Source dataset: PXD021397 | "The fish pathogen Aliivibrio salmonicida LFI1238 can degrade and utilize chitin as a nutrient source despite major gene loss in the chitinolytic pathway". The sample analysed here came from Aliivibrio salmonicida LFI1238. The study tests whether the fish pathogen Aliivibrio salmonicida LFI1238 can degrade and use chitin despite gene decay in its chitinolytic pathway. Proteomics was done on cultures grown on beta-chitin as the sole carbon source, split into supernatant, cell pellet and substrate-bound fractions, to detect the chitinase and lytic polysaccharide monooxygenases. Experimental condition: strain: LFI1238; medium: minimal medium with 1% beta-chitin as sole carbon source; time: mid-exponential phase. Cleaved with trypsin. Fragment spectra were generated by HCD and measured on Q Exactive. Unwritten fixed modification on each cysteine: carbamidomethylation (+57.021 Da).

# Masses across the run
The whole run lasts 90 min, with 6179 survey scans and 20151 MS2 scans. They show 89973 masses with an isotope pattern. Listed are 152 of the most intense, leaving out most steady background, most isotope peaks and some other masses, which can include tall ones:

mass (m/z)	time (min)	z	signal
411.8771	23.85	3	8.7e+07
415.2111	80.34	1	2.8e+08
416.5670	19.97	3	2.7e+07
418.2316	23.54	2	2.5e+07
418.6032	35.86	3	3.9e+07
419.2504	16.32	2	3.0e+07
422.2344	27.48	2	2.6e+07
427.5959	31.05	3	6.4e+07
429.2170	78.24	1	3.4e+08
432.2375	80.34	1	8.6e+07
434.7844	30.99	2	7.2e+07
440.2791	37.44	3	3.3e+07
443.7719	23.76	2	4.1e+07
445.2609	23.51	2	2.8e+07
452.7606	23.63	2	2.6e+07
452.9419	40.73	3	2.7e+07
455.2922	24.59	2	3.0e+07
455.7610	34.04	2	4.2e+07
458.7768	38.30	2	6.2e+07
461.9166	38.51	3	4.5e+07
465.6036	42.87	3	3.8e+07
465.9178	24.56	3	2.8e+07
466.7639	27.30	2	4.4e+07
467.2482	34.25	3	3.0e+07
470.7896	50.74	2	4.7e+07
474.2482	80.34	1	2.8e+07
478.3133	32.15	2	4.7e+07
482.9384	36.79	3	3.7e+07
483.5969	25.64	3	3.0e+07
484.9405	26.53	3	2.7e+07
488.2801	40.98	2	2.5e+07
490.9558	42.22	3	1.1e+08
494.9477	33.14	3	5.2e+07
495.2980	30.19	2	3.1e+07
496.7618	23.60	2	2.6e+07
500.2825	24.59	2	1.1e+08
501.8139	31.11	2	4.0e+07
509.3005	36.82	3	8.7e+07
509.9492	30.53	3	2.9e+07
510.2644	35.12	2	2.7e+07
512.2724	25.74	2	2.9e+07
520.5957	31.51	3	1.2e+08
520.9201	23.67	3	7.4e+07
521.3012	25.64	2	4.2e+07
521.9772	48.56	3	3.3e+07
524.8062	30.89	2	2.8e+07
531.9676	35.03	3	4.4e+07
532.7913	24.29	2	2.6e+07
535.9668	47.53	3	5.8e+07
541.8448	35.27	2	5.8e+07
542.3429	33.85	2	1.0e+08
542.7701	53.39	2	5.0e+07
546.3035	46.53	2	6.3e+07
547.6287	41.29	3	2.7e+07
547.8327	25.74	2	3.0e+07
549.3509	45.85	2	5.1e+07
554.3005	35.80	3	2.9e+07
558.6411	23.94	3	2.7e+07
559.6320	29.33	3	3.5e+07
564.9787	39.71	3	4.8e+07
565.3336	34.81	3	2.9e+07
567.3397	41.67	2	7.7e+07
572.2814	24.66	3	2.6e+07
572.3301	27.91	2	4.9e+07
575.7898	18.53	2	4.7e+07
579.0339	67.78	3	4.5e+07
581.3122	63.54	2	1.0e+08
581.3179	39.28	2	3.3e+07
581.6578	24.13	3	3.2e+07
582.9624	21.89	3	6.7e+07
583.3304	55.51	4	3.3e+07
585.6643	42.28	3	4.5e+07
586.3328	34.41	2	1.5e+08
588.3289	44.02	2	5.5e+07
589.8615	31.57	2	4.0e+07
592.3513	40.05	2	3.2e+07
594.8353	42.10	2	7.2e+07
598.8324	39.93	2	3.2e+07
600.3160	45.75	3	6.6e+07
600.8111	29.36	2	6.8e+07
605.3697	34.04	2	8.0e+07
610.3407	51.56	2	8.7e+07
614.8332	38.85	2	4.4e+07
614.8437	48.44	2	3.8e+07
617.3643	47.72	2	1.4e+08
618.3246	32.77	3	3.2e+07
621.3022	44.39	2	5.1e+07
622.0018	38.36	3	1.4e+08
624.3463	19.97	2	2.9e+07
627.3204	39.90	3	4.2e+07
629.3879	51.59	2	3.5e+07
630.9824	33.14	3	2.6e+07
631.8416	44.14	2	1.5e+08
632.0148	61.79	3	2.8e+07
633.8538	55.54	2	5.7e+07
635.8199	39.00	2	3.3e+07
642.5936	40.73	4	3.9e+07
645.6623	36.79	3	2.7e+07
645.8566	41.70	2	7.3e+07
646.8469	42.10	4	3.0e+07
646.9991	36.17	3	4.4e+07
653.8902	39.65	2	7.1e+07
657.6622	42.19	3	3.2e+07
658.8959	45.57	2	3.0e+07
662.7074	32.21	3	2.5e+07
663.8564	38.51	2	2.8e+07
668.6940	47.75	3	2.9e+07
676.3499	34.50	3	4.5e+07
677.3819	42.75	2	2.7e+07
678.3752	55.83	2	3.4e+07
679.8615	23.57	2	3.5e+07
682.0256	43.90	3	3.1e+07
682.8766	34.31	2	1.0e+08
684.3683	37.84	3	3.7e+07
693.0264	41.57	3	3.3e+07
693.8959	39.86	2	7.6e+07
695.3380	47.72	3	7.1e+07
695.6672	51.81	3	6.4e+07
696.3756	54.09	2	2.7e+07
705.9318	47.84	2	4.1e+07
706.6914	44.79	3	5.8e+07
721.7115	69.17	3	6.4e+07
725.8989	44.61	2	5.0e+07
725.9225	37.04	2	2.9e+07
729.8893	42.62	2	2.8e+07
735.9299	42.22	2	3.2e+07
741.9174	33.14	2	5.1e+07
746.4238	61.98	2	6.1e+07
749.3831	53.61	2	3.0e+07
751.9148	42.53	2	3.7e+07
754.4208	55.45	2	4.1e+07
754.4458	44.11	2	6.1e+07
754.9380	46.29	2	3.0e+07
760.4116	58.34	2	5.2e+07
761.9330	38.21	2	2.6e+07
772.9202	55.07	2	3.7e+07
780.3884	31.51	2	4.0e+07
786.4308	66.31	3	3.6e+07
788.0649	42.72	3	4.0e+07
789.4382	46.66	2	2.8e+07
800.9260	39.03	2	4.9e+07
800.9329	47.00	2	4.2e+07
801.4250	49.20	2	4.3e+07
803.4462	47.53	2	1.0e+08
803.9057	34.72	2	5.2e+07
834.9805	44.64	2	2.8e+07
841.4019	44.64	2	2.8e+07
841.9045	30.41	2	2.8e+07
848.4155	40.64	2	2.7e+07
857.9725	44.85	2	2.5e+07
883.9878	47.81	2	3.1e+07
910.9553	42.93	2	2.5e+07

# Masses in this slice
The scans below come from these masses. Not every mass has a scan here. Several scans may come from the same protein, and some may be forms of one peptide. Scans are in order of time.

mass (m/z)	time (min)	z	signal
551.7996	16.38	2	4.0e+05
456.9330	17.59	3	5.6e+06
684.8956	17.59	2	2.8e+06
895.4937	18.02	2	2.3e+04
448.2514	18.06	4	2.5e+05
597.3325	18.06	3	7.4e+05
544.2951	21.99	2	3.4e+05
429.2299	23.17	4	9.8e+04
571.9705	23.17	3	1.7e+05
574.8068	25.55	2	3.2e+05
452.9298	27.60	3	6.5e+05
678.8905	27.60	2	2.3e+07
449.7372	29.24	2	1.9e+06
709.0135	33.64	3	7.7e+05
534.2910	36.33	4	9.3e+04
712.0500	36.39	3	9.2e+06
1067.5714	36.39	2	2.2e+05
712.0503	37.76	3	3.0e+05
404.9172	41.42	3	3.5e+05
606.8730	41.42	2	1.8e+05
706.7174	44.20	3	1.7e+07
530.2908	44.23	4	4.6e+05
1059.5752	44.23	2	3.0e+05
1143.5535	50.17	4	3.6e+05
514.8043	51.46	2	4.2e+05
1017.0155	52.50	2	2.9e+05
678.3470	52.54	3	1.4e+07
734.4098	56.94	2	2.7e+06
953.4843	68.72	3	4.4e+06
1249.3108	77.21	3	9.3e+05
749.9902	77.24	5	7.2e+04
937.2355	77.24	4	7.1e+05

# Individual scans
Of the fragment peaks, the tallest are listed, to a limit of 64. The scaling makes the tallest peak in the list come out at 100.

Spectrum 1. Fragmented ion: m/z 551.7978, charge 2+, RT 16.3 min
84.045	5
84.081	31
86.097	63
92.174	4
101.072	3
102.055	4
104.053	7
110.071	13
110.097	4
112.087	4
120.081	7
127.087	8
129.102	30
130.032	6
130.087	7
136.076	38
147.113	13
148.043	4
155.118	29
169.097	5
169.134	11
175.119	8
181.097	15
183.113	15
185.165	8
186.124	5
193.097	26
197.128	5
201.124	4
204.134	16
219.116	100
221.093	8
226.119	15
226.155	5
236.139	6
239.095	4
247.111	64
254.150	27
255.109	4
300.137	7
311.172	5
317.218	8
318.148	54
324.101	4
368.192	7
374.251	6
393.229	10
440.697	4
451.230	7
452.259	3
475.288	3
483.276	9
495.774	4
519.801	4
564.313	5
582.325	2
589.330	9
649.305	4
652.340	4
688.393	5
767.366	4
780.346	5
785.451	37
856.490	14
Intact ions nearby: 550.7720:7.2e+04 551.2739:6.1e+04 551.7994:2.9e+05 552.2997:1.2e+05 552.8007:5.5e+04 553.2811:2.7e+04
Ion assignments: 147.113 y1, 204.134 y2, 317.218 y3, 475.288 y5, 589.330 y6, 688.393 y7, 785.451 y8, 393.229 y8^2, 856.490 y9, 247.111 b2, 318.148 b3, 129.102 y1-H2O, 130.087 y1-NH3, 186.124 y2-H2O, 183.113 b2-CH4SO, 254.150 b3-CH4SO, 300.137 b3-H2O, 564.313 b6-CH4SO, 219.116 a2, 519.801 prec-CH4SO^2, 169.097 internal AP, 169.134 internal PV-CO, 197.128 internal PV, 311.172 internal PVN, 368.192 internal PVNG, 582.325 internal PVNGTI, 84.081 imm K-NH3, 86.097 imm L/I, 104.053 imm M
Matches:
  M(+15.99)VAPVNGTIGK (high)
From: PTS system glucose-specific EIIA component (crr, B6EJR2)

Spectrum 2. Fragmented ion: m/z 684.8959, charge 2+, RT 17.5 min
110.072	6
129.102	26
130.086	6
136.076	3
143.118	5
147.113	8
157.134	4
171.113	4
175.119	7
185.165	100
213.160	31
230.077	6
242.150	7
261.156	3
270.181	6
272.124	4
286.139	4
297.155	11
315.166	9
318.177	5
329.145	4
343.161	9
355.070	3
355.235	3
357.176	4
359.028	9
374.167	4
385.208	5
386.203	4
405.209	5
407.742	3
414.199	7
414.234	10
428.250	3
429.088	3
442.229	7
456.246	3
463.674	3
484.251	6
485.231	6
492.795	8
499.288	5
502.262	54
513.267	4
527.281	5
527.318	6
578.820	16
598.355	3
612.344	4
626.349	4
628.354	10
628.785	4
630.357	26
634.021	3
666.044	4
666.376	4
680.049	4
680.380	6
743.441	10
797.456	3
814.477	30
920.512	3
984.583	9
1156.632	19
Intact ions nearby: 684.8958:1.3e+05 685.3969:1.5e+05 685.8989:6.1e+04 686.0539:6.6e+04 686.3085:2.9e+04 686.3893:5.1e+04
Ion assignments: 147.113 y1, 261.156 y2, 318.177 y3, 405.209 y4, 502.262 y5, 630.357 y6, 743.441 y7, 814.477 y8, 407.742 y8^2, 984.583 y10, 492.795 y10^2, 1156.632 y12, 578.820 y12^2, 628.354 y13^2, 213.160 b2, 270.181 b3, 385.208 b4, 442.229 b5, 626.349 b7, 129.102 y1-H2O, 130.086 y1-NH3, 484.251 y5-H2O, 485.231 y5-NH3, 612.344 y6-H2O, 797.456 y8-NH3, 185.165 a2, 414.234 a5, 598.355 a7, 143.118 internal GI-CO, 171.113 internal GI, 230.077 internal GDG, 242.150 internal GIA, 272.124 internal VGD, 286.139 internal DGI, 329.145 internal VGDG, 343.161 internal GDGI, 355.235 internal GIAI, 357.176 internal DGIA
Matches:
  IVGDGIAIKPSGNK (very high)
From: PTS system glucose-specific EIIA component (crr, B6EJR2)

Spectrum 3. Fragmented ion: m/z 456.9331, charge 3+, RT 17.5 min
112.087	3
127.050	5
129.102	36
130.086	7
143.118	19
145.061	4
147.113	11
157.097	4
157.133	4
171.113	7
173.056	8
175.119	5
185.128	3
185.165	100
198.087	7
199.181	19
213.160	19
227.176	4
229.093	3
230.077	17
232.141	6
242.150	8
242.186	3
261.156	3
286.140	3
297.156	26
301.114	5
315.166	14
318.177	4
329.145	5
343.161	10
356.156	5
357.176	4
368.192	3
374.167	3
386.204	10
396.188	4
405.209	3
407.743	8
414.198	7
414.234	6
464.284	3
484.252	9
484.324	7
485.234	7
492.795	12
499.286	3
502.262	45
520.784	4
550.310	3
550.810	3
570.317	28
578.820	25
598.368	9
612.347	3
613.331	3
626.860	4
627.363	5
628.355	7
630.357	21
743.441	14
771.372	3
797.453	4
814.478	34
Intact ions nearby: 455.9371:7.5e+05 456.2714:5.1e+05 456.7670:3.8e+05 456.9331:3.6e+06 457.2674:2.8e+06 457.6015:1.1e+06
The same neutral mass as scan 2, in a different charge state and at about the same time. Shared peaks include scan 2's y5, y6, y7, y8, y8^2, y10^2, y12^2 and y13^2.
Ion assignments: 147.113 y1, 261.156 y2, 318.177 y3, 405.209 y4, 502.262 y5, 630.357 y6, 743.441 y7, 814.478 y8, 407.743 y8^2, 464.284 y9^2, 492.795 y10^2, 550.310 y11^2, 578.820 y12^2, 628.355 y13^2, 213.160 b2, 129.102 y1-H2O, 130.086 y1-NH3, 484.252 y5-H2O, 485.234 y5-NH3, 612.347 y6-H2O, 613.331 y6-NH3, 797.453 y8-NH3, 185.165 a2, 242.186 a3, 127.050 internal SG-H2O, 143.118 internal GI-CO, 145.061 internal SG, 157.097 internal VG, 157.133 internal IA-CO, 171.113 internal GI, 173.056 internal GD, 185.128 internal IA, 230.077 internal GDG, 242.150 internal GIA, 286.140 internal DGI, 329.145 internal VGDG, 343.161 internal GDGI, 356.156 internal PSGN, 357.176 internal DGIA, 550.810 y11^2 13C
Matches:
  IVGDGIAIKPSGNK (very high)
From: PTS system glucose-specific EIIA component (crr, B6EJR2)

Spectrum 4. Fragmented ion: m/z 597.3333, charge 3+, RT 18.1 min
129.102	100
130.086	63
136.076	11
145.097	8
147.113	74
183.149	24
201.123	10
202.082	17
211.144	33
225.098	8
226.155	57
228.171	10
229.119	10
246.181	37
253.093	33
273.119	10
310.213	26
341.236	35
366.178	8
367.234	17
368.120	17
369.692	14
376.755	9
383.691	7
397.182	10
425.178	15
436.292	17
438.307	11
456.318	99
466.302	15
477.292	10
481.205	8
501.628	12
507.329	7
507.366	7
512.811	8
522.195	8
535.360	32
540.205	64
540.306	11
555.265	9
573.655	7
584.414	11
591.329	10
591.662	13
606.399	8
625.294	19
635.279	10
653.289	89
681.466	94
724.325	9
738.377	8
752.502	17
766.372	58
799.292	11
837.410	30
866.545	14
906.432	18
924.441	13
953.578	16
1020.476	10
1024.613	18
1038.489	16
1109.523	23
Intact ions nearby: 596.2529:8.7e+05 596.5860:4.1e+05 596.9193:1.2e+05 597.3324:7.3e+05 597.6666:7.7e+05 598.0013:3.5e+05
Ion assignments: 147.113 y1, 246.181 y2, 456.318 y4, 584.414 y5, 681.466 y6, 341.236 y6^2, 752.502 y7, 376.755 y7^2, 866.545 y8, 953.578 y9, 477.292 y9^2, 1024.613 y10, 512.811 y10^2, 501.628 y14^3, 573.655 y16^3, 425.178 b4, 540.205 b5, 653.289 b6, 766.372 b7, 383.691 b7^2, 837.410 b8, 924.441 b9, 1038.489 b10, 1109.523 b11, 555.265 b11^2, 129.102 y1-H2O, 130.086 y1-NH3, 228.171 y2-H2O, 438.307 y4-H2O, 522.195 b5-H2O, 635.279 b6-H2O, 906.432 b9-H2O, 1020.476 b10-H2O, 145.097 a2, 397.182 a4, 625.294 a6, 738.377 a7, 591.329 prec-H2O^3, 591.662 prec-NH3^3, 183.149 internal PI-CO, 201.123 internal DI-CO, 202.082 internal SN, 211.144 internal PI, 225.098 internal DH-CO, 226.155 internal PK, 229.119 internal DI, 253.093 internal DH, 273.119 internal ASN, 310.213 internal PIV, 366.178 internal HDI, 368.120 internal DHD, 436.292 internal PKPI, 481.205 internal DHDI, 535.360 internal PKPIV
Matches:
  ATDHDIIASNAPKPIVK (very high)
From: Lipoprotein (VSAL_II0868, B6ESD5)

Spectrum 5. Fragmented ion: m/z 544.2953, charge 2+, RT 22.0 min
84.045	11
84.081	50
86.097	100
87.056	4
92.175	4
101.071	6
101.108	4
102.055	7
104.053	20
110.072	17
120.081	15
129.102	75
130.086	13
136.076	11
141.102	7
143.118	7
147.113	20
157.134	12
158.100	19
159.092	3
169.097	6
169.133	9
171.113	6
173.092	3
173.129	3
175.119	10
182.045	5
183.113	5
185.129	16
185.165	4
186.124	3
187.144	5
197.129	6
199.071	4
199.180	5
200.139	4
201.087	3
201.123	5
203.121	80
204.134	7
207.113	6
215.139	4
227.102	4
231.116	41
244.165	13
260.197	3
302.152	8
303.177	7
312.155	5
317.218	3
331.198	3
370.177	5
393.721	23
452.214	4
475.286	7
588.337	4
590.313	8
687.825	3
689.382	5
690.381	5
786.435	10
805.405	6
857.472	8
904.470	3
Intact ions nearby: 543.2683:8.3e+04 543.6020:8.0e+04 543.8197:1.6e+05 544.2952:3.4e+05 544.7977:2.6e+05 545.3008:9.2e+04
Against scan 1, this peptide measures about 15.01 Da lighter. Shared peaks include that scan's y1, y2, y3 and y5.
Ion assignments: 147.113 y1, 204.134 y2, 317.218 y3, 475.286 y5, 590.313 y6, 689.382 y7, 786.435 y8, 393.721 y8^2, 857.472 y9, 231.116 b2, 302.152 b3, 129.102 y1-H2O, 130.086 y1-NH3, 186.124 y2-H2O, 203.121 a2, 141.102 internal AP-CO, 143.118 internal VA-CO, 169.097 internal AP, 169.133 internal PV-CO, 171.113 internal VA, 187.144 internal TI-CO, 197.129 internal PV, 215.139 internal TI, 312.155 internal PVN(+0.98), 84.081 imm K-NH3, 86.097 imm L/I, 101.108 imm K, 104.053 imm M
Matches:
  MVAPVN(+0.98)GTIGK (very high)
From: PTS system glucose-specific EIIA component (crr, B6EJR2)

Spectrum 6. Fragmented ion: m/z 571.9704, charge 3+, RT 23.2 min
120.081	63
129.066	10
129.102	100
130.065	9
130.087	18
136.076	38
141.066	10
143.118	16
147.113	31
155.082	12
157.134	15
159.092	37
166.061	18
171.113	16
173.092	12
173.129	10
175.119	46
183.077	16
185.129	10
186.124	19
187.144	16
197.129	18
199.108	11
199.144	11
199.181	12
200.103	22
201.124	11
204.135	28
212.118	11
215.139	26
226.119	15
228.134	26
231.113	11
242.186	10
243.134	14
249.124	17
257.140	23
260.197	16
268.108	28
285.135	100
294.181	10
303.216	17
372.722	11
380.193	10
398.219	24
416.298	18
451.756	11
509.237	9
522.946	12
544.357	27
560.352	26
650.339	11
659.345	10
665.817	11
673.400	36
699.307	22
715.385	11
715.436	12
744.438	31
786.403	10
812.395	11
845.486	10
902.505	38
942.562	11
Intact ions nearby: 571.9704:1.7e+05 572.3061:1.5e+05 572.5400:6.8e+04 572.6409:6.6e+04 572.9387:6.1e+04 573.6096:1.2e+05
Ion assignments: 175.119 y1, 303.216 y2, 416.298 y3, 544.357 y4, 673.400 y5, 744.438 y6, 372.722 y6^2, 845.486 y7, 902.505 y8, 451.756 y8^2, 715.385 y13^2, 522.946 y14^3, 285.135 b2, 398.219 b3, 699.307 b6, 812.395 b7, 257.140 a2, 228.134 internal GLG, 380.193 internal HIE, 120.081 imm F
Matches:
  FHIEN(+0.98)GLGTAEQIKR (high)
From: Lipoprotein (VSAL_II0868, B6ESD5)

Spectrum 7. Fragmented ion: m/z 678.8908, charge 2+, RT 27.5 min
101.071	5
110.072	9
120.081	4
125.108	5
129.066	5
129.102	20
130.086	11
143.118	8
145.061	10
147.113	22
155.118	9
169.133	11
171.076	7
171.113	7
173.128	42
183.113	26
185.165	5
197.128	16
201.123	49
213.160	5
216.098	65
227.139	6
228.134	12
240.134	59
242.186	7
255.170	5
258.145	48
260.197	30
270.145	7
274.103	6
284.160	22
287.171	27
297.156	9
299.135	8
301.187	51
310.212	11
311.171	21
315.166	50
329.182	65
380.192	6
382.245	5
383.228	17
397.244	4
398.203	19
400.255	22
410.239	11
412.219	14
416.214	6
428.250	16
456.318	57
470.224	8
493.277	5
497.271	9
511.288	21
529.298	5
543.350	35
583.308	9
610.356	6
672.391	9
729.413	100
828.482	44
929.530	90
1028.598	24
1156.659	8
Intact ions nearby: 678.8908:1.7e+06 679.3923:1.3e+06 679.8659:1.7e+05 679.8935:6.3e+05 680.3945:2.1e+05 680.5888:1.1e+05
Ion assignments: 147.113 y1, 260.197 y2, 456.318 y4, 543.350 y5, 672.391 y6, 729.413 y7, 828.482 y8, 929.530 y9, 1028.598 y10, 1156.659 y12, 201.123 b2, 258.145 b3, 329.182 b4, 428.250 b5, 529.298 b6, 129.102 y1-H2O, 130.086 y1-NH3, 242.186 y2-H2O, 183.113 b2-H2O, 240.134 b3-H2O, 311.171 b4-H2O, 410.239 b5-H2O, 511.288 b6-H2O, 610.356 b7-H2O, 173.128 a2, 301.187 a4, 400.255 a5, 101.071 internal GA-CO, 129.066 internal GA, 143.118 internal AV-CO, 145.061 internal SG, 169.133 internal PV-CO, 171.113 internal AV, 185.165 internal VL-CO, 197.128 internal PV, 213.160 internal VL, 216.098 internal SGA, 228.134 internal GAV, 274.103 internal GES, 284.160 internal SPV, 310.212 internal PVL, 315.166 internal SGAV, 397.244 internal SPVL
Matches:
  LSGAVTVGESPVLK (very high)
From: PTS system glucose-specific EIIA component (crr, B6EJR2)

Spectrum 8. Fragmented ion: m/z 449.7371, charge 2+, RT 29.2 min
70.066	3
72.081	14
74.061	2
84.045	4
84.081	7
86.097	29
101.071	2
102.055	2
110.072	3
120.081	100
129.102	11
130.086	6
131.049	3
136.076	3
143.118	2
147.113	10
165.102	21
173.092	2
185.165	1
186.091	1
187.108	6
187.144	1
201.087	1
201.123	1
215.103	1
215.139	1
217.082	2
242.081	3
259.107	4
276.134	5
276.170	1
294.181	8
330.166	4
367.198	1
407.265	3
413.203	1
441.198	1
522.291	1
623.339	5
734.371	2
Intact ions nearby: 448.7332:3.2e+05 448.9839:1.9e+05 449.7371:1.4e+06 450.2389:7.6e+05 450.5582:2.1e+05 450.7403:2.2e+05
Ion assignments: 147.113 y1, 294.181 y2, 407.265 y3, 522.291 y4, 623.339 y5, 276.134 b2, 129.102 y1-H2O, 130.086 y1-NH3, 276.170 y2-H2O, 734.371 y6-NH3, 367.198 y6-H2O^2, 259.107 b2-NH3, 217.082 internal TD, 330.166 internal TDL, 74.061 imm T, 84.045 imm Q-NH3, 84.081 imm K-NH3, 86.097 imm L/I, 101.071 imm Q, 120.081 imm F
Matches:
  FQTDLFK (very high)
From: Lipoprotein (VSAL_II0868, B6ESD5)

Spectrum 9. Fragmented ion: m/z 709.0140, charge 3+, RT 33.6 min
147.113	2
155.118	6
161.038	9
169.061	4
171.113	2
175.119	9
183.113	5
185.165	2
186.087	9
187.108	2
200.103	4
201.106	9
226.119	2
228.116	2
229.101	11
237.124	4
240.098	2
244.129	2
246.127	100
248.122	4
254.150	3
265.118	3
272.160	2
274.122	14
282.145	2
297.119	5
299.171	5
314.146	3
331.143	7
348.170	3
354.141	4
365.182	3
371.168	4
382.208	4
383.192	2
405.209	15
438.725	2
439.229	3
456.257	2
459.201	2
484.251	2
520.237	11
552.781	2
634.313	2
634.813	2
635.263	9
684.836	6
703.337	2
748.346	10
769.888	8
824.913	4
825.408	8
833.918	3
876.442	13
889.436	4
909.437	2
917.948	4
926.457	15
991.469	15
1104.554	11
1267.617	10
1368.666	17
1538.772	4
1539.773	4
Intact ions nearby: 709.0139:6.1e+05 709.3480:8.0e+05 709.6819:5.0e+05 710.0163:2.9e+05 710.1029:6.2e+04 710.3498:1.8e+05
Ion assignments: 175.119 y1, 405.209 y3, 520.237 y4, 635.263 y5, 748.346 y6, 876.442 y7, 438.725 y7^2, 991.469 y8, 1104.554 y9, 552.781 y9^2, 1267.617 y10, 634.313 y10^2, 1368.666 y11, 684.836 y11^2, 1538.772 y13, 769.888 y13^2, 833.918 y14^2, 926.457 y16^2, 274.122 b2, 331.143 b3, 459.201 b4, 824.913 y14-H2O^2, 825.408 y14-NH3^2, 889.436 y15-NH3^2, 917.948 y16-NH3^2, 246.127 a2, 703.337 prec-NH3^3, 171.113 internal IG, 186.087 internal GQ, 237.124 internal TY-CO, 244.129 internal DK, 254.150 internal GIT-H2O, 265.118 internal TY, 272.160 internal GIT, 299.171 internal IGQ, 314.146 internal GQQ, 371.168 internal GQQG, 634.813 y10^2 13C, 1539.773 y13 13C
Matches:
  CIGQQGITYLDKLDDTER (very high)
From: Lipoprotein (VSAL_II0868, B6ESD5)

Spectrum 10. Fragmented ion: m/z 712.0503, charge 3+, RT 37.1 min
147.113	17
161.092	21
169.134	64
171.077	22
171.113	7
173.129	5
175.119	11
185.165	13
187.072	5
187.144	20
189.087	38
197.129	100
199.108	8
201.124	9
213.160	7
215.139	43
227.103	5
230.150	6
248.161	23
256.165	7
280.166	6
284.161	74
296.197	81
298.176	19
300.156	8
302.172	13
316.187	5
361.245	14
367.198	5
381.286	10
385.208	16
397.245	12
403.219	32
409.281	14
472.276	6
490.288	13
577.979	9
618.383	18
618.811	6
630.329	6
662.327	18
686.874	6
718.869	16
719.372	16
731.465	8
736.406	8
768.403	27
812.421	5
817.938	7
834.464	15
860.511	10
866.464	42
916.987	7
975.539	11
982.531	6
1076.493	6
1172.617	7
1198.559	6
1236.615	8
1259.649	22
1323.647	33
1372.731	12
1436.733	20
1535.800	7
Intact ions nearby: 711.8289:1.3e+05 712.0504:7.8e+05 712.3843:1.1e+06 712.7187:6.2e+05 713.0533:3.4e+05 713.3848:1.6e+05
Ion assignments: 147.113 y1, 248.161 y2, 361.245 y3, 490.288 y4, 618.383 y5, 731.465 y6, 860.511 y7, 975.539 y8, 1236.615 y10, 618.811 y10^2, 1323.647 y11, 662.327 y11^2, 1436.733 y12, 718.869 y12^2, 1535.800 y13, 768.403 y13^2, 817.938 y14^2, 866.464 y15^2, 916.987 y16^2, 189.087 b2, 302.172 b3, 403.219 b4, 230.150 y2-H2O, 472.276 y4-H2O, 1172.617 y10-CH4SO, 1259.649 y11-CH4SO, 630.329 y11-CH4SO^2, 1372.731 y12-CH4SO, 686.874 y12-CH4SO^2, 736.406 y13-CH4SO^2, 834.464 y15-CH4SO^2, 171.077 b2-H2O, 284.161 b3-H2O, 385.208 b4-H2O, 161.092 a2, 169.134 internal PV-CO, 171.113 internal TP-CO, 173.129 internal IS-CO, 185.165 internal VI-CO, 187.144 internal TL-CO, 197.129 internal PV, 199.108 internal TP, 201.124 internal IS, 213.160 internal VI, 215.139 internal TL, 280.166 internal TPV-H2O, 296.197 internal PVV, 298.176 internal TPV, 316.187 internal TLT, 397.245 internal TPVV, 409.281 internal PVVI, 719.372 y12^2 13C
Matches:
  STLTPVVISNM(+15.99)DEIKELTK (very high)
From: PTS system glucose-specific EIIA component (crr, B6EJR2)

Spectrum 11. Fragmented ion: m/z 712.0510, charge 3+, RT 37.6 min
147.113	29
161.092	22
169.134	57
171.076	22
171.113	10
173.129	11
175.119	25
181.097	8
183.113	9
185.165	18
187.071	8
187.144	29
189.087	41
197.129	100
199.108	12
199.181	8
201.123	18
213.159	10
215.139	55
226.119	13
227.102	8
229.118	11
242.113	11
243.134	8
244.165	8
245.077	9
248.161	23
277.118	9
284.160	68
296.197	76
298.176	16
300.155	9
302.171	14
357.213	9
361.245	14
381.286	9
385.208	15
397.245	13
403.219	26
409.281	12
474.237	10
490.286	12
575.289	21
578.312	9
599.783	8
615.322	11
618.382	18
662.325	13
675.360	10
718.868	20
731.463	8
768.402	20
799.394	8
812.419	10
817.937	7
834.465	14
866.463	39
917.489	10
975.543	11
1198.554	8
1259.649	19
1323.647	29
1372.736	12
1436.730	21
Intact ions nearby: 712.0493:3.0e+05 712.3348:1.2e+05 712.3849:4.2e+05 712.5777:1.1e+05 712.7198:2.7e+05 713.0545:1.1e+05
Same precursor as scan 10 and at about the same time. Recurring here: scan 10's y8, y11, y11^2, y12, y12^2, y13^2, y14^2 and y15^2.
Ion assignments: 147.113 y1, 248.161 y2, 361.245 y3, 490.286 y4, 618.382 y5, 731.463 y6, 975.543 y8, 1323.647 y11, 662.325 y11^2, 1436.730 y12, 718.868 y12^2, 768.402 y13^2, 817.937 y14^2, 866.463 y15^2, 189.087 b2, 302.171 b3, 403.219 b4, 1259.649 y11-CH4SO, 1372.736 y12-CH4SO, 834.465 y15-CH4SO^2, 171.076 b2-H2O, 284.160 b3-H2O, 385.208 b4-H2O, 161.092 a2, 296.197 internal PVV, 298.176 internal TPV, 397.245 internal TPVV, 409.281 internal PVVI
Matches:
  STLTPVVISNM(+15.99)DEIKELTK (very high)
From: PTS system glucose-specific EIIA component (crr, B6EJR2)

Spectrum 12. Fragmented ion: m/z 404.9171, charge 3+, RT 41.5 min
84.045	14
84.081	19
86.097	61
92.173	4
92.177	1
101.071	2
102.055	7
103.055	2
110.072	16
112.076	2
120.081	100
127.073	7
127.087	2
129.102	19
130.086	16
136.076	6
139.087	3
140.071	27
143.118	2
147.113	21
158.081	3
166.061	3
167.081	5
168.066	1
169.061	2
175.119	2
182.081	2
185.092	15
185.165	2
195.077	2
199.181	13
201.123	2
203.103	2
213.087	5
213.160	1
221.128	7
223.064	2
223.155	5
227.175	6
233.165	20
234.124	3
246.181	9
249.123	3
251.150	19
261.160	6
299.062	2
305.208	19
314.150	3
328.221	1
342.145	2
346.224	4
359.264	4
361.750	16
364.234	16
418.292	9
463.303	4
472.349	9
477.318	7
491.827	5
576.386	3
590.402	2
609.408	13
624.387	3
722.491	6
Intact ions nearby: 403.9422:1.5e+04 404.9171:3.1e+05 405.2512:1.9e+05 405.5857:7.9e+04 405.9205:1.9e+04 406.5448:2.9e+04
Ion assignments: 147.113 y1, 246.181 y2, 359.264 y3, 472.349 y4, 609.408 y5, 305.208 y5^2, 722.491 y6, 361.750 y6^2, 418.292 y7^2, 491.827 y8^2, 328.221 y8^3, 129.102 y1-H2O, 130.086 y1-NH3, 213.087 b2-H2O, 102.055 a1, 203.103 a2, 185.165 internal IV-CO, 199.181 internal LL-CO, 213.160 internal IV, 221.128 internal TF-CO, 223.155 internal LH-CO, 227.175 internal LL, 233.165 internal FL-CO, 249.123 internal TF, 251.150 internal LH, 261.160 internal FL, 364.234 internal LLH, 463.303 internal HLIV, 477.318 internal LLHL, 84.045 imm E-H2O, 84.081 imm K-NH3, 86.097 imm L/I, 110.072 imm H, 120.081 imm F
Matches:
  ETFLLHLIVK (very high)
From: NUDIX hydrolase (VSAL_II0463, B6ER87)

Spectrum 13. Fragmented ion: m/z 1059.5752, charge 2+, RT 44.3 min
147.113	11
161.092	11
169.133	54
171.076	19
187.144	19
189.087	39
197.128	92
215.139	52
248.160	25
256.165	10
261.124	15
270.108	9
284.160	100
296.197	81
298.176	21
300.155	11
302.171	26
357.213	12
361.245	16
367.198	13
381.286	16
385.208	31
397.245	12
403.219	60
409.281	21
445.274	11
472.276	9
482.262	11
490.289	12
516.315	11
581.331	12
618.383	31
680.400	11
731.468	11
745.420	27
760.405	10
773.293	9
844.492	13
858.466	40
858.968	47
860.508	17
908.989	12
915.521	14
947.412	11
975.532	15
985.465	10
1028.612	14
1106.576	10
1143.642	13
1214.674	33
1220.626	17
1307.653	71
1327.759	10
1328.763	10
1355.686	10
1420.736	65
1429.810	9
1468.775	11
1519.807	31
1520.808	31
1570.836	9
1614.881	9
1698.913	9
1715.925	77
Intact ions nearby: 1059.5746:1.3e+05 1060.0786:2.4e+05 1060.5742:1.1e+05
Compared with scan 10, the neutral mass is about 15.99 Da lighter. Shared peaks include scan 10's y1, y2, y3, y4, y5, y6, y7 and y8. Moved by the same mass, divided by the ion's charge: scan 10's y10 to 1220.626, y11 to 1307.653, y12 to 1420.736, y13 to 1519.807, y13^2 to 760.405.
Ion assignments: 147.113 y1, 248.160 y2, 361.245 y3, 490.289 y4, 618.383 y5, 731.468 y6, 860.508 y7, 975.532 y8, 1106.576 y9, 1220.626 y10, 1307.653 y11, 1420.736 y12, 1519.807 y13, 760.405 y13^2, 1715.925 y15, 858.466 y15^2, 908.989 y16^2, 189.087 b2, 302.171 b3, 403.219 b4, 472.276 y4-H2O, 1698.913 y15-NH3, 171.076 b2-H2O, 284.160 b3-H2O, 385.208 b4-H2O, 482.262 b5-H2O, 581.331 b6-H2O, 680.400 b7-H2O, 161.092 a2, 169.133 internal PV-CO, 187.144 internal TL-CO, 197.128 internal PV, 215.139 internal TL, 296.197 internal PVV, 298.176 internal TPV, 397.245 internal TPVV, 409.281 internal PVVI, 858.968 y15^2 13C, 1520.808 y13 13C
Matches:
  STLTPVVISNMDEIKELTK (very high)
From: PTS system glucose-specific EIIA component (crr, B6EJR2)
Probably mixed in: SGETEDATIADLAVGTAAGQIK (2+, m/z 1059.53): 445.274 y4, 516.315 y5, 745.420 y8, 844.492 y9, 915.521 y10, 1028.612 y11, 1143.642 y12, 1214.674 y13, 1327.759 y14

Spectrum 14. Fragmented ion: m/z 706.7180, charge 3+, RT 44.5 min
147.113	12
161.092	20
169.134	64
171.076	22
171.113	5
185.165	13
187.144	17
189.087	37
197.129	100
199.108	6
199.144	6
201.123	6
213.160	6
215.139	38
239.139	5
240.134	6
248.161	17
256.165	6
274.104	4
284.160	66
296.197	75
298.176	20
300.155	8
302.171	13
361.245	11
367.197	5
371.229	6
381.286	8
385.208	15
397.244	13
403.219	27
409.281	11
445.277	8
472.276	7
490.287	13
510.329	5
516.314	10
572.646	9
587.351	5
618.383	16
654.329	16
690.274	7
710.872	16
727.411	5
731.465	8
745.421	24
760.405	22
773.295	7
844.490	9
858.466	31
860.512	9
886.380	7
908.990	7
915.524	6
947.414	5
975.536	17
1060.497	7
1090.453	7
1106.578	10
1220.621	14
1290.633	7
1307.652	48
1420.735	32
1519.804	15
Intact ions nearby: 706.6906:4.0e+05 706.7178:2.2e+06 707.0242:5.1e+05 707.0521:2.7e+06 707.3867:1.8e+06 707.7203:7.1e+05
Same neutral mass as scan 13, at another charge and at about the same time. Shared peaks include that scan's y9, y10, y11, y12, y13, y13^2, y15^2 and y16^2.
Ion assignments: 147.113 y1, 248.161 y2, 361.245 y3, 490.287 y4, 618.383 y5, 731.465 y6, 860.512 y7, 975.536 y8, 1106.578 y9, 1220.621 y10, 1307.652 y11, 654.329 y11^2, 1420.735 y12, 710.872 y12^2, 1519.804 y13, 760.405 y13^2, 858.466 y15^2, 908.990 y16^2, 189.087 b2, 302.171 b3, 403.219 b4, 472.276 y4-H2O, 1290.633 y11-NH3, 171.076 b2-H2O, 284.160 b3-H2O, 385.208 b4-H2O, 161.092 a2, 169.134 internal PV-CO, 171.113 internal TP-CO, 185.165 internal VI-CO, 187.144 internal TL-CO, 197.129 internal PV, 199.108 internal TP, 199.144 internal VV, 201.123 internal IS, 213.160 internal VI, 215.139 internal TL, 296.197 internal PVV, 298.176 internal TPV, 371.229 internal EIK, 397.244 internal TPVV, 409.281 internal PVVI
Matches:
  STLTPVVISNMDEIKELTK (very high)
From: PTS system glucose-specific EIIA component (crr, B6EJR2)
Probably mixed in: SGETEDATIADLAVGTAAGQIK (3+, m/z 706.69): 274.104 b3, 445.277 y4, 516.314 y5, 587.351 y6, 745.421 y8, 844.490 y9, 915.524 y10, 1090.453 b11

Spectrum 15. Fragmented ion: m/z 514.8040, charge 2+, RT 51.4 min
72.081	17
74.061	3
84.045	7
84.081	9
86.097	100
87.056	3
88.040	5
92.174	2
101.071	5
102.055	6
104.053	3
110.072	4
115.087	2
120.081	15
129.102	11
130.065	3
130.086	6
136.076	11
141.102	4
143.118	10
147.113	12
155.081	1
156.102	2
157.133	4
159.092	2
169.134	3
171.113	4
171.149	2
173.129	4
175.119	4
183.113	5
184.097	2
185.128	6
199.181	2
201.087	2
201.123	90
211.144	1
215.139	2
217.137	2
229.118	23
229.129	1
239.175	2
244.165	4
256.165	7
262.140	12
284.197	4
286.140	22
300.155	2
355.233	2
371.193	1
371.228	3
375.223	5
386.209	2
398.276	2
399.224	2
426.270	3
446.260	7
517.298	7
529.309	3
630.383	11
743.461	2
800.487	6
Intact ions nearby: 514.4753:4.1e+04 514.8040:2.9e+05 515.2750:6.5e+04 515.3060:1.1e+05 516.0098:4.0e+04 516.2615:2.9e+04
Ion assignments: 147.113 y1, 262.140 y2, 375.223 y3, 446.260 y4, 517.298 y5, 630.383 y6, 743.461 y7, 800.487 y8, 229.118 b2, 286.140 b3, 399.224 b4, 129.102 y1-H2O, 130.086 y1-NH3, 88.040 a1, 201.123 a2, 371.228 a4, 143.118 internal LG-CO, 157.133 internal LA-CO, 171.113 internal LG, 185.128 internal LA, 256.165 internal LAA, 284.197 internal LGI, 300.155 internal ALD, 355.233 internal GILA, 371.193 internal AALD, 84.081 imm K-NH3, 86.097 imm L/I
Matches:
  DLGILAALDK (very high)
From: O-methyltransferase (VSAL_I2107, B6EI54)

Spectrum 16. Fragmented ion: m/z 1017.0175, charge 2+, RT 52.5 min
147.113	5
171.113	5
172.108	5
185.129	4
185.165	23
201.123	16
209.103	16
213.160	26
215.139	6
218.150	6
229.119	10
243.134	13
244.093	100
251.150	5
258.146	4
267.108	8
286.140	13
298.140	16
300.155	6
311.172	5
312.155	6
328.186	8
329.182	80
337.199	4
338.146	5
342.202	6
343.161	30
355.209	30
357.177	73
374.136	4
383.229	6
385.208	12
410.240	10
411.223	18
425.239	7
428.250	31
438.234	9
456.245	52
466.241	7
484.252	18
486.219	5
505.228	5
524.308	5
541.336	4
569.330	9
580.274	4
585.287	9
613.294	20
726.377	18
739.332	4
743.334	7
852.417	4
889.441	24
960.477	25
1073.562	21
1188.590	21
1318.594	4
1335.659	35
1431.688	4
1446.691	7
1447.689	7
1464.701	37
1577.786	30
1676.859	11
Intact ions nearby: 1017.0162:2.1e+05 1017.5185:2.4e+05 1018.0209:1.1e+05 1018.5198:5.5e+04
Ion assignments: 147.113 y1, 218.150 y2, 355.209 y3, 484.252 y4, 613.294 y5, 726.377 y6, 889.441 y7, 1188.590 y10, 1335.659 y11, 1464.701 y12, 1577.786 y13, 1676.859 y14, 244.093 b3, 357.177 b4, 456.245 b5, 569.330 b6, 1073.562 b10, 201.123 y2-NH3, 337.199 y3-H2O, 466.241 y4-H2O, 1446.691 y12-H2O, 438.234 b5-H2O, 329.182 a4, 428.250 a5, 541.336 a6, 185.129 internal LA, 185.165 internal IV-CO, 209.103 internal HA, 213.160 internal IV, 215.139 internal IE-CO, 229.119 internal DI, 243.134 internal IE, 267.108 internal EH, 286.140 internal GDI, 300.155 internal DLA, 328.186 internal DIV, 338.146 internal EHA, 342.202 internal VIE, 385.208 internal GDIV, 505.228 internal IEFD, 1447.689 y12-H2O 13C
Matches:
  AGDIVIEFDLAYLEEHAK (very high)
From: PTS system glucose-specific EIIA component (crr, B6EJR2)

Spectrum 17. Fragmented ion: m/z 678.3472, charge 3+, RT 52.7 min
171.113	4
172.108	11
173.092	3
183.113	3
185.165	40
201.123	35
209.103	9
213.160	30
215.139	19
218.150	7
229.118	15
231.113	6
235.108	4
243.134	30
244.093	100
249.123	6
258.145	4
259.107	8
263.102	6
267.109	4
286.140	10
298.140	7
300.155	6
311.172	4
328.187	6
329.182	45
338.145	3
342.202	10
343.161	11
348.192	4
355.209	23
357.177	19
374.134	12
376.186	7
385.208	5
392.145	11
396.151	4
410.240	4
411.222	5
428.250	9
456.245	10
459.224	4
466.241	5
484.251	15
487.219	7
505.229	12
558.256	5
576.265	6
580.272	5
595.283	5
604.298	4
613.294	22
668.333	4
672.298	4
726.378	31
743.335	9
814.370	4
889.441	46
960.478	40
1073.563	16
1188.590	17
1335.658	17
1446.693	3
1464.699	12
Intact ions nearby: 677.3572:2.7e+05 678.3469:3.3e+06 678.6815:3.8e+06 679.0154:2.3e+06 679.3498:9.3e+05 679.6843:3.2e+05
The same neutral mass as scan 16, in a different charge state and at about the same time. Recurring here: that scan's y3, y4, y5, y6, y7, y10, y11 and y12.
Ion assignments: 218.150 y2, 355.209 y3, 484.251 y4, 613.294 y5, 726.378 y6, 889.441 y7, 1188.590 y10, 1335.658 y11, 668.333 y11^2, 1464.699 y12, 244.093 b3, 357.177 b4, 456.245 b5, 201.123 y2-NH3, 466.241 y4-H2O, 595.283 y5-H2O, 1446.693 y12-H2O, 329.182 a4, 428.250 a5, 185.165 internal IV-CO, 209.103 internal HA, 213.160 internal IV, 215.139 internal IE-CO, 229.118 internal DI, 235.108 internal AY, 243.134 internal IE, 263.102 internal FD, 267.109 internal EH, 286.140 internal GDI, 300.155 internal DLA, 328.187 internal DIV, 338.145 internal EHA, 342.202 internal VIE, 348.192 internal LAY, 374.134 internal EFD-H2O, 376.186 internal FDL, 385.208 internal GDIV, 392.145 internal EFD, 396.151 internal EEH, 505.229 internal IEFD
Matches:
  AGDIVIEFDLAYLEEHAK (very high)
From: PTS system glucose-specific EIIA component (crr, B6EJR2)

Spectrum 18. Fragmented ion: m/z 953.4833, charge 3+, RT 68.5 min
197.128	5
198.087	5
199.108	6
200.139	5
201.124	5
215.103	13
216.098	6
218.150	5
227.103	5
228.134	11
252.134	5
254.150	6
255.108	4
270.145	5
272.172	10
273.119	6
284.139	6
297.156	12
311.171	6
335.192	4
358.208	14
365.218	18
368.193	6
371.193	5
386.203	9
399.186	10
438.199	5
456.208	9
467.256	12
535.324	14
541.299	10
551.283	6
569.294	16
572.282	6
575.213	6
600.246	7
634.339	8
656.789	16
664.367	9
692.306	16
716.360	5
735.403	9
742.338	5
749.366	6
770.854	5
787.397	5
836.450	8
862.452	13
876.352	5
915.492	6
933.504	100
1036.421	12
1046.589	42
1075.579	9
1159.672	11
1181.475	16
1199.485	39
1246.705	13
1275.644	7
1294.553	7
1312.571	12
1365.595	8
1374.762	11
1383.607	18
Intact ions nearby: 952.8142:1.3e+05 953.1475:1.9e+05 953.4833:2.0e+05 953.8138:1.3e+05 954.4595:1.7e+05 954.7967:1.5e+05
Ion assignments: no ion series assigned
Matches: no reliable match
Some peaks fit a peptide that may have been co-isolated: AGSGIGFTDDDYIAVGASILPTAEGIFAK (3+, m/z 952.82): 216.098 b3, 218.150 y2, 273.119 b4, 365.218 y3, 386.203 b5, 535.324 y5, 664.367 y6, 735.403 y7, 836.450 y8, 933.504 y9, 1036.421 b11, 1046.589 y10, 1159.672 y11, 1199.485 b12, 1246.705 y12, 1312.571 b13, 1374.762 y14, 1383.607 b14

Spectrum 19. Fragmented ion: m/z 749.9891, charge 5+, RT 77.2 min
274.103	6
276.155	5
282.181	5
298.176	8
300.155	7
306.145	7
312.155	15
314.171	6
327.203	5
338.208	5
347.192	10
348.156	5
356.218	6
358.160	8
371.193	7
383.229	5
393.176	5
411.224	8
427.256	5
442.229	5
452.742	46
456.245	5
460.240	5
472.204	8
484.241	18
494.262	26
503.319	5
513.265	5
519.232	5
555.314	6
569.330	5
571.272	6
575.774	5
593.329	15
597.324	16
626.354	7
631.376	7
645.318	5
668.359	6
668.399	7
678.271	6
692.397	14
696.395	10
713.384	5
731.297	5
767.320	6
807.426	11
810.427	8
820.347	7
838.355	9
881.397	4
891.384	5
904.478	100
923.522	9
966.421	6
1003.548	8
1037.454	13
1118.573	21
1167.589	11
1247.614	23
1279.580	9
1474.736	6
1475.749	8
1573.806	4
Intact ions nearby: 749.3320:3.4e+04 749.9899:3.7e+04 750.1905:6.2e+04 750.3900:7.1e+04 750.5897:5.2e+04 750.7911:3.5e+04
Ion assignments: 276.155 y2, 347.192 y3, 494.262 y4, 593.329 y5, 692.397 y6, 807.426 y7, 904.478 y8, 452.742 y8^2, 1003.548 y9, 1118.573 y10, 1247.614 y11, 1474.736 y13, 1573.806 y14, 306.145 b3, 393.176 b4, 767.320 b8, 838.355 b9, 966.421 b11, 1037.454 b12, 1279.580 b14, 678.271 b7-H2O, 820.347 b9-H2O, 891.384 b10-H2O, 274.103 internal SGE, 282.181 internal IAP, 298.176 internal PLS, 300.155 internal GEI, 312.155 internal DVP, 314.171 internal AIE, 327.203 internal IVN, 338.208 internal IEI-H2O, 348.156 internal FAE, 356.218 internal IEI, 358.160 internal IED, 371.193 internal GAIE, 411.224 internal VPDV, 427.256 internal AIEI, 456.245 internal EIVN, 472.204 internal NIED, 484.241 internal PLSGE, 597.324 internal PLSGEI, 1475.749 y13 13C
Matches:
  SAFSSESAAAGAIEIIAPLSGEIVNIEDVPDVVFAEK (very high)
From: PTS system glucose-specific EIIA component (crr, B6EJR2)

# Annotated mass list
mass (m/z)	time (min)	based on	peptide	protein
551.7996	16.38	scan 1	M(+15.99)VAPVNGTIGK	crr
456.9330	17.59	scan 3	IVGDGIAIKPSGNK	crr
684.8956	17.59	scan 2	IVGDGIAIKPSGNK	crr
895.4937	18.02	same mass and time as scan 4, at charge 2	ATDHDIIASNAPKPIVK	Lipoprotein (B6ESD5)
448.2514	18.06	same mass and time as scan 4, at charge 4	ATDHDIIASNAPKPIVK	Lipoprotein (B6ESD5)
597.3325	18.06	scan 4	ATDHDIIASNAPKPIVK	Lipoprotein (B6ESD5)
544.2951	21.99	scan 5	MVAPVN(+0.98)GTIGK	crr
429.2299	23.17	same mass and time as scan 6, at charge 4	FHIEN(+0.98)GLGTAEQIKR	Lipoprotein (B6ESD5)
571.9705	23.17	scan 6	FHIEN(+0.98)GLGTAEQIKR	Lipoprotein (B6ESD5)
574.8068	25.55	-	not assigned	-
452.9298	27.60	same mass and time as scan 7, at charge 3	LSGAVTVGESPVLK	crr
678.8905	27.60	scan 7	LSGAVTVGESPVLK	crr
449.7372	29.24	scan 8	FQTDLFK	Lipoprotein (B6ESD5)
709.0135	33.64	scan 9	CIGQQGITYLDKLDDTER	Lipoprotein (B6ESD5)
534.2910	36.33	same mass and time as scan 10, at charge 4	STLTPVVISNM(+15.99)DEIKELTK	crr
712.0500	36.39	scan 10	STLTPVVISNM(+15.99)DEIKELTK	crr
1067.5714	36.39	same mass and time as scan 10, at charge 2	STLTPVVISNM(+15.99)DEIKELTK	crr
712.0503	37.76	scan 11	STLTPVVISNM(+15.99)DEIKELTK	crr
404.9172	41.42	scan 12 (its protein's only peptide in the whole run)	ETFLLHLIVK	NUDIX hydrolase (B6ER87) (rests on one peptide)
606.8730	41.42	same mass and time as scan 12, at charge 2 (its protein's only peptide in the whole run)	ETFLLHLIVK	NUDIX hydrolase (B6ER87) (rests on one peptide)
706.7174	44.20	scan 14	STLTPVVISNMDEIKELTK	crr
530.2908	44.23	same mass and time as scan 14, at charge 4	STLTPVVISNMDEIKELTK	crr
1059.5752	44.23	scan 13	STLTPVVISNMDEIKELTK	crr
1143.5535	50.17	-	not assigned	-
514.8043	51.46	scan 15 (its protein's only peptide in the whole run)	DLGILAALDK	O-methyltransferase (B6EI54) (rests on one peptide)
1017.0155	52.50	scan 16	AGDIVIEFDLAYLEEHAK	crr
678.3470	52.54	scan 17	AGDIVIEFDLAYLEEHAK	crr
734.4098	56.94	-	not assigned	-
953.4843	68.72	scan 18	not assigned	-
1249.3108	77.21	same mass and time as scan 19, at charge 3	SAFSSESAAAGAIEIIAPLSGEIVNIEDVPDVVFAEK	crr
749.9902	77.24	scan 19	SAFSSESAAAGAIEIIAPLSGEIVNIEDVPDVVFAEK	crr
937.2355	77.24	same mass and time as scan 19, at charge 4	SAFSSESAAAGAIEIIAPLSGEIVNIEDVPDVVFAEK	crr

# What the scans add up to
- Scans 1, 2, 3, 5, 7, 10, 11, 13, 14, 16, 17 and 19: 6 peptides of PTS system glucose-specific EIIA component (crr, B6EJR2). These scans cover residues 9-70 and 116-166 of its 169 residues.
- Scans 4, 6, 8 and 9: 4 peptides of Lipoprotein (VSAL_II0868, B6ESD5). These scans cover residues 74-80, 140-174 and 241-255 of its 312 residues.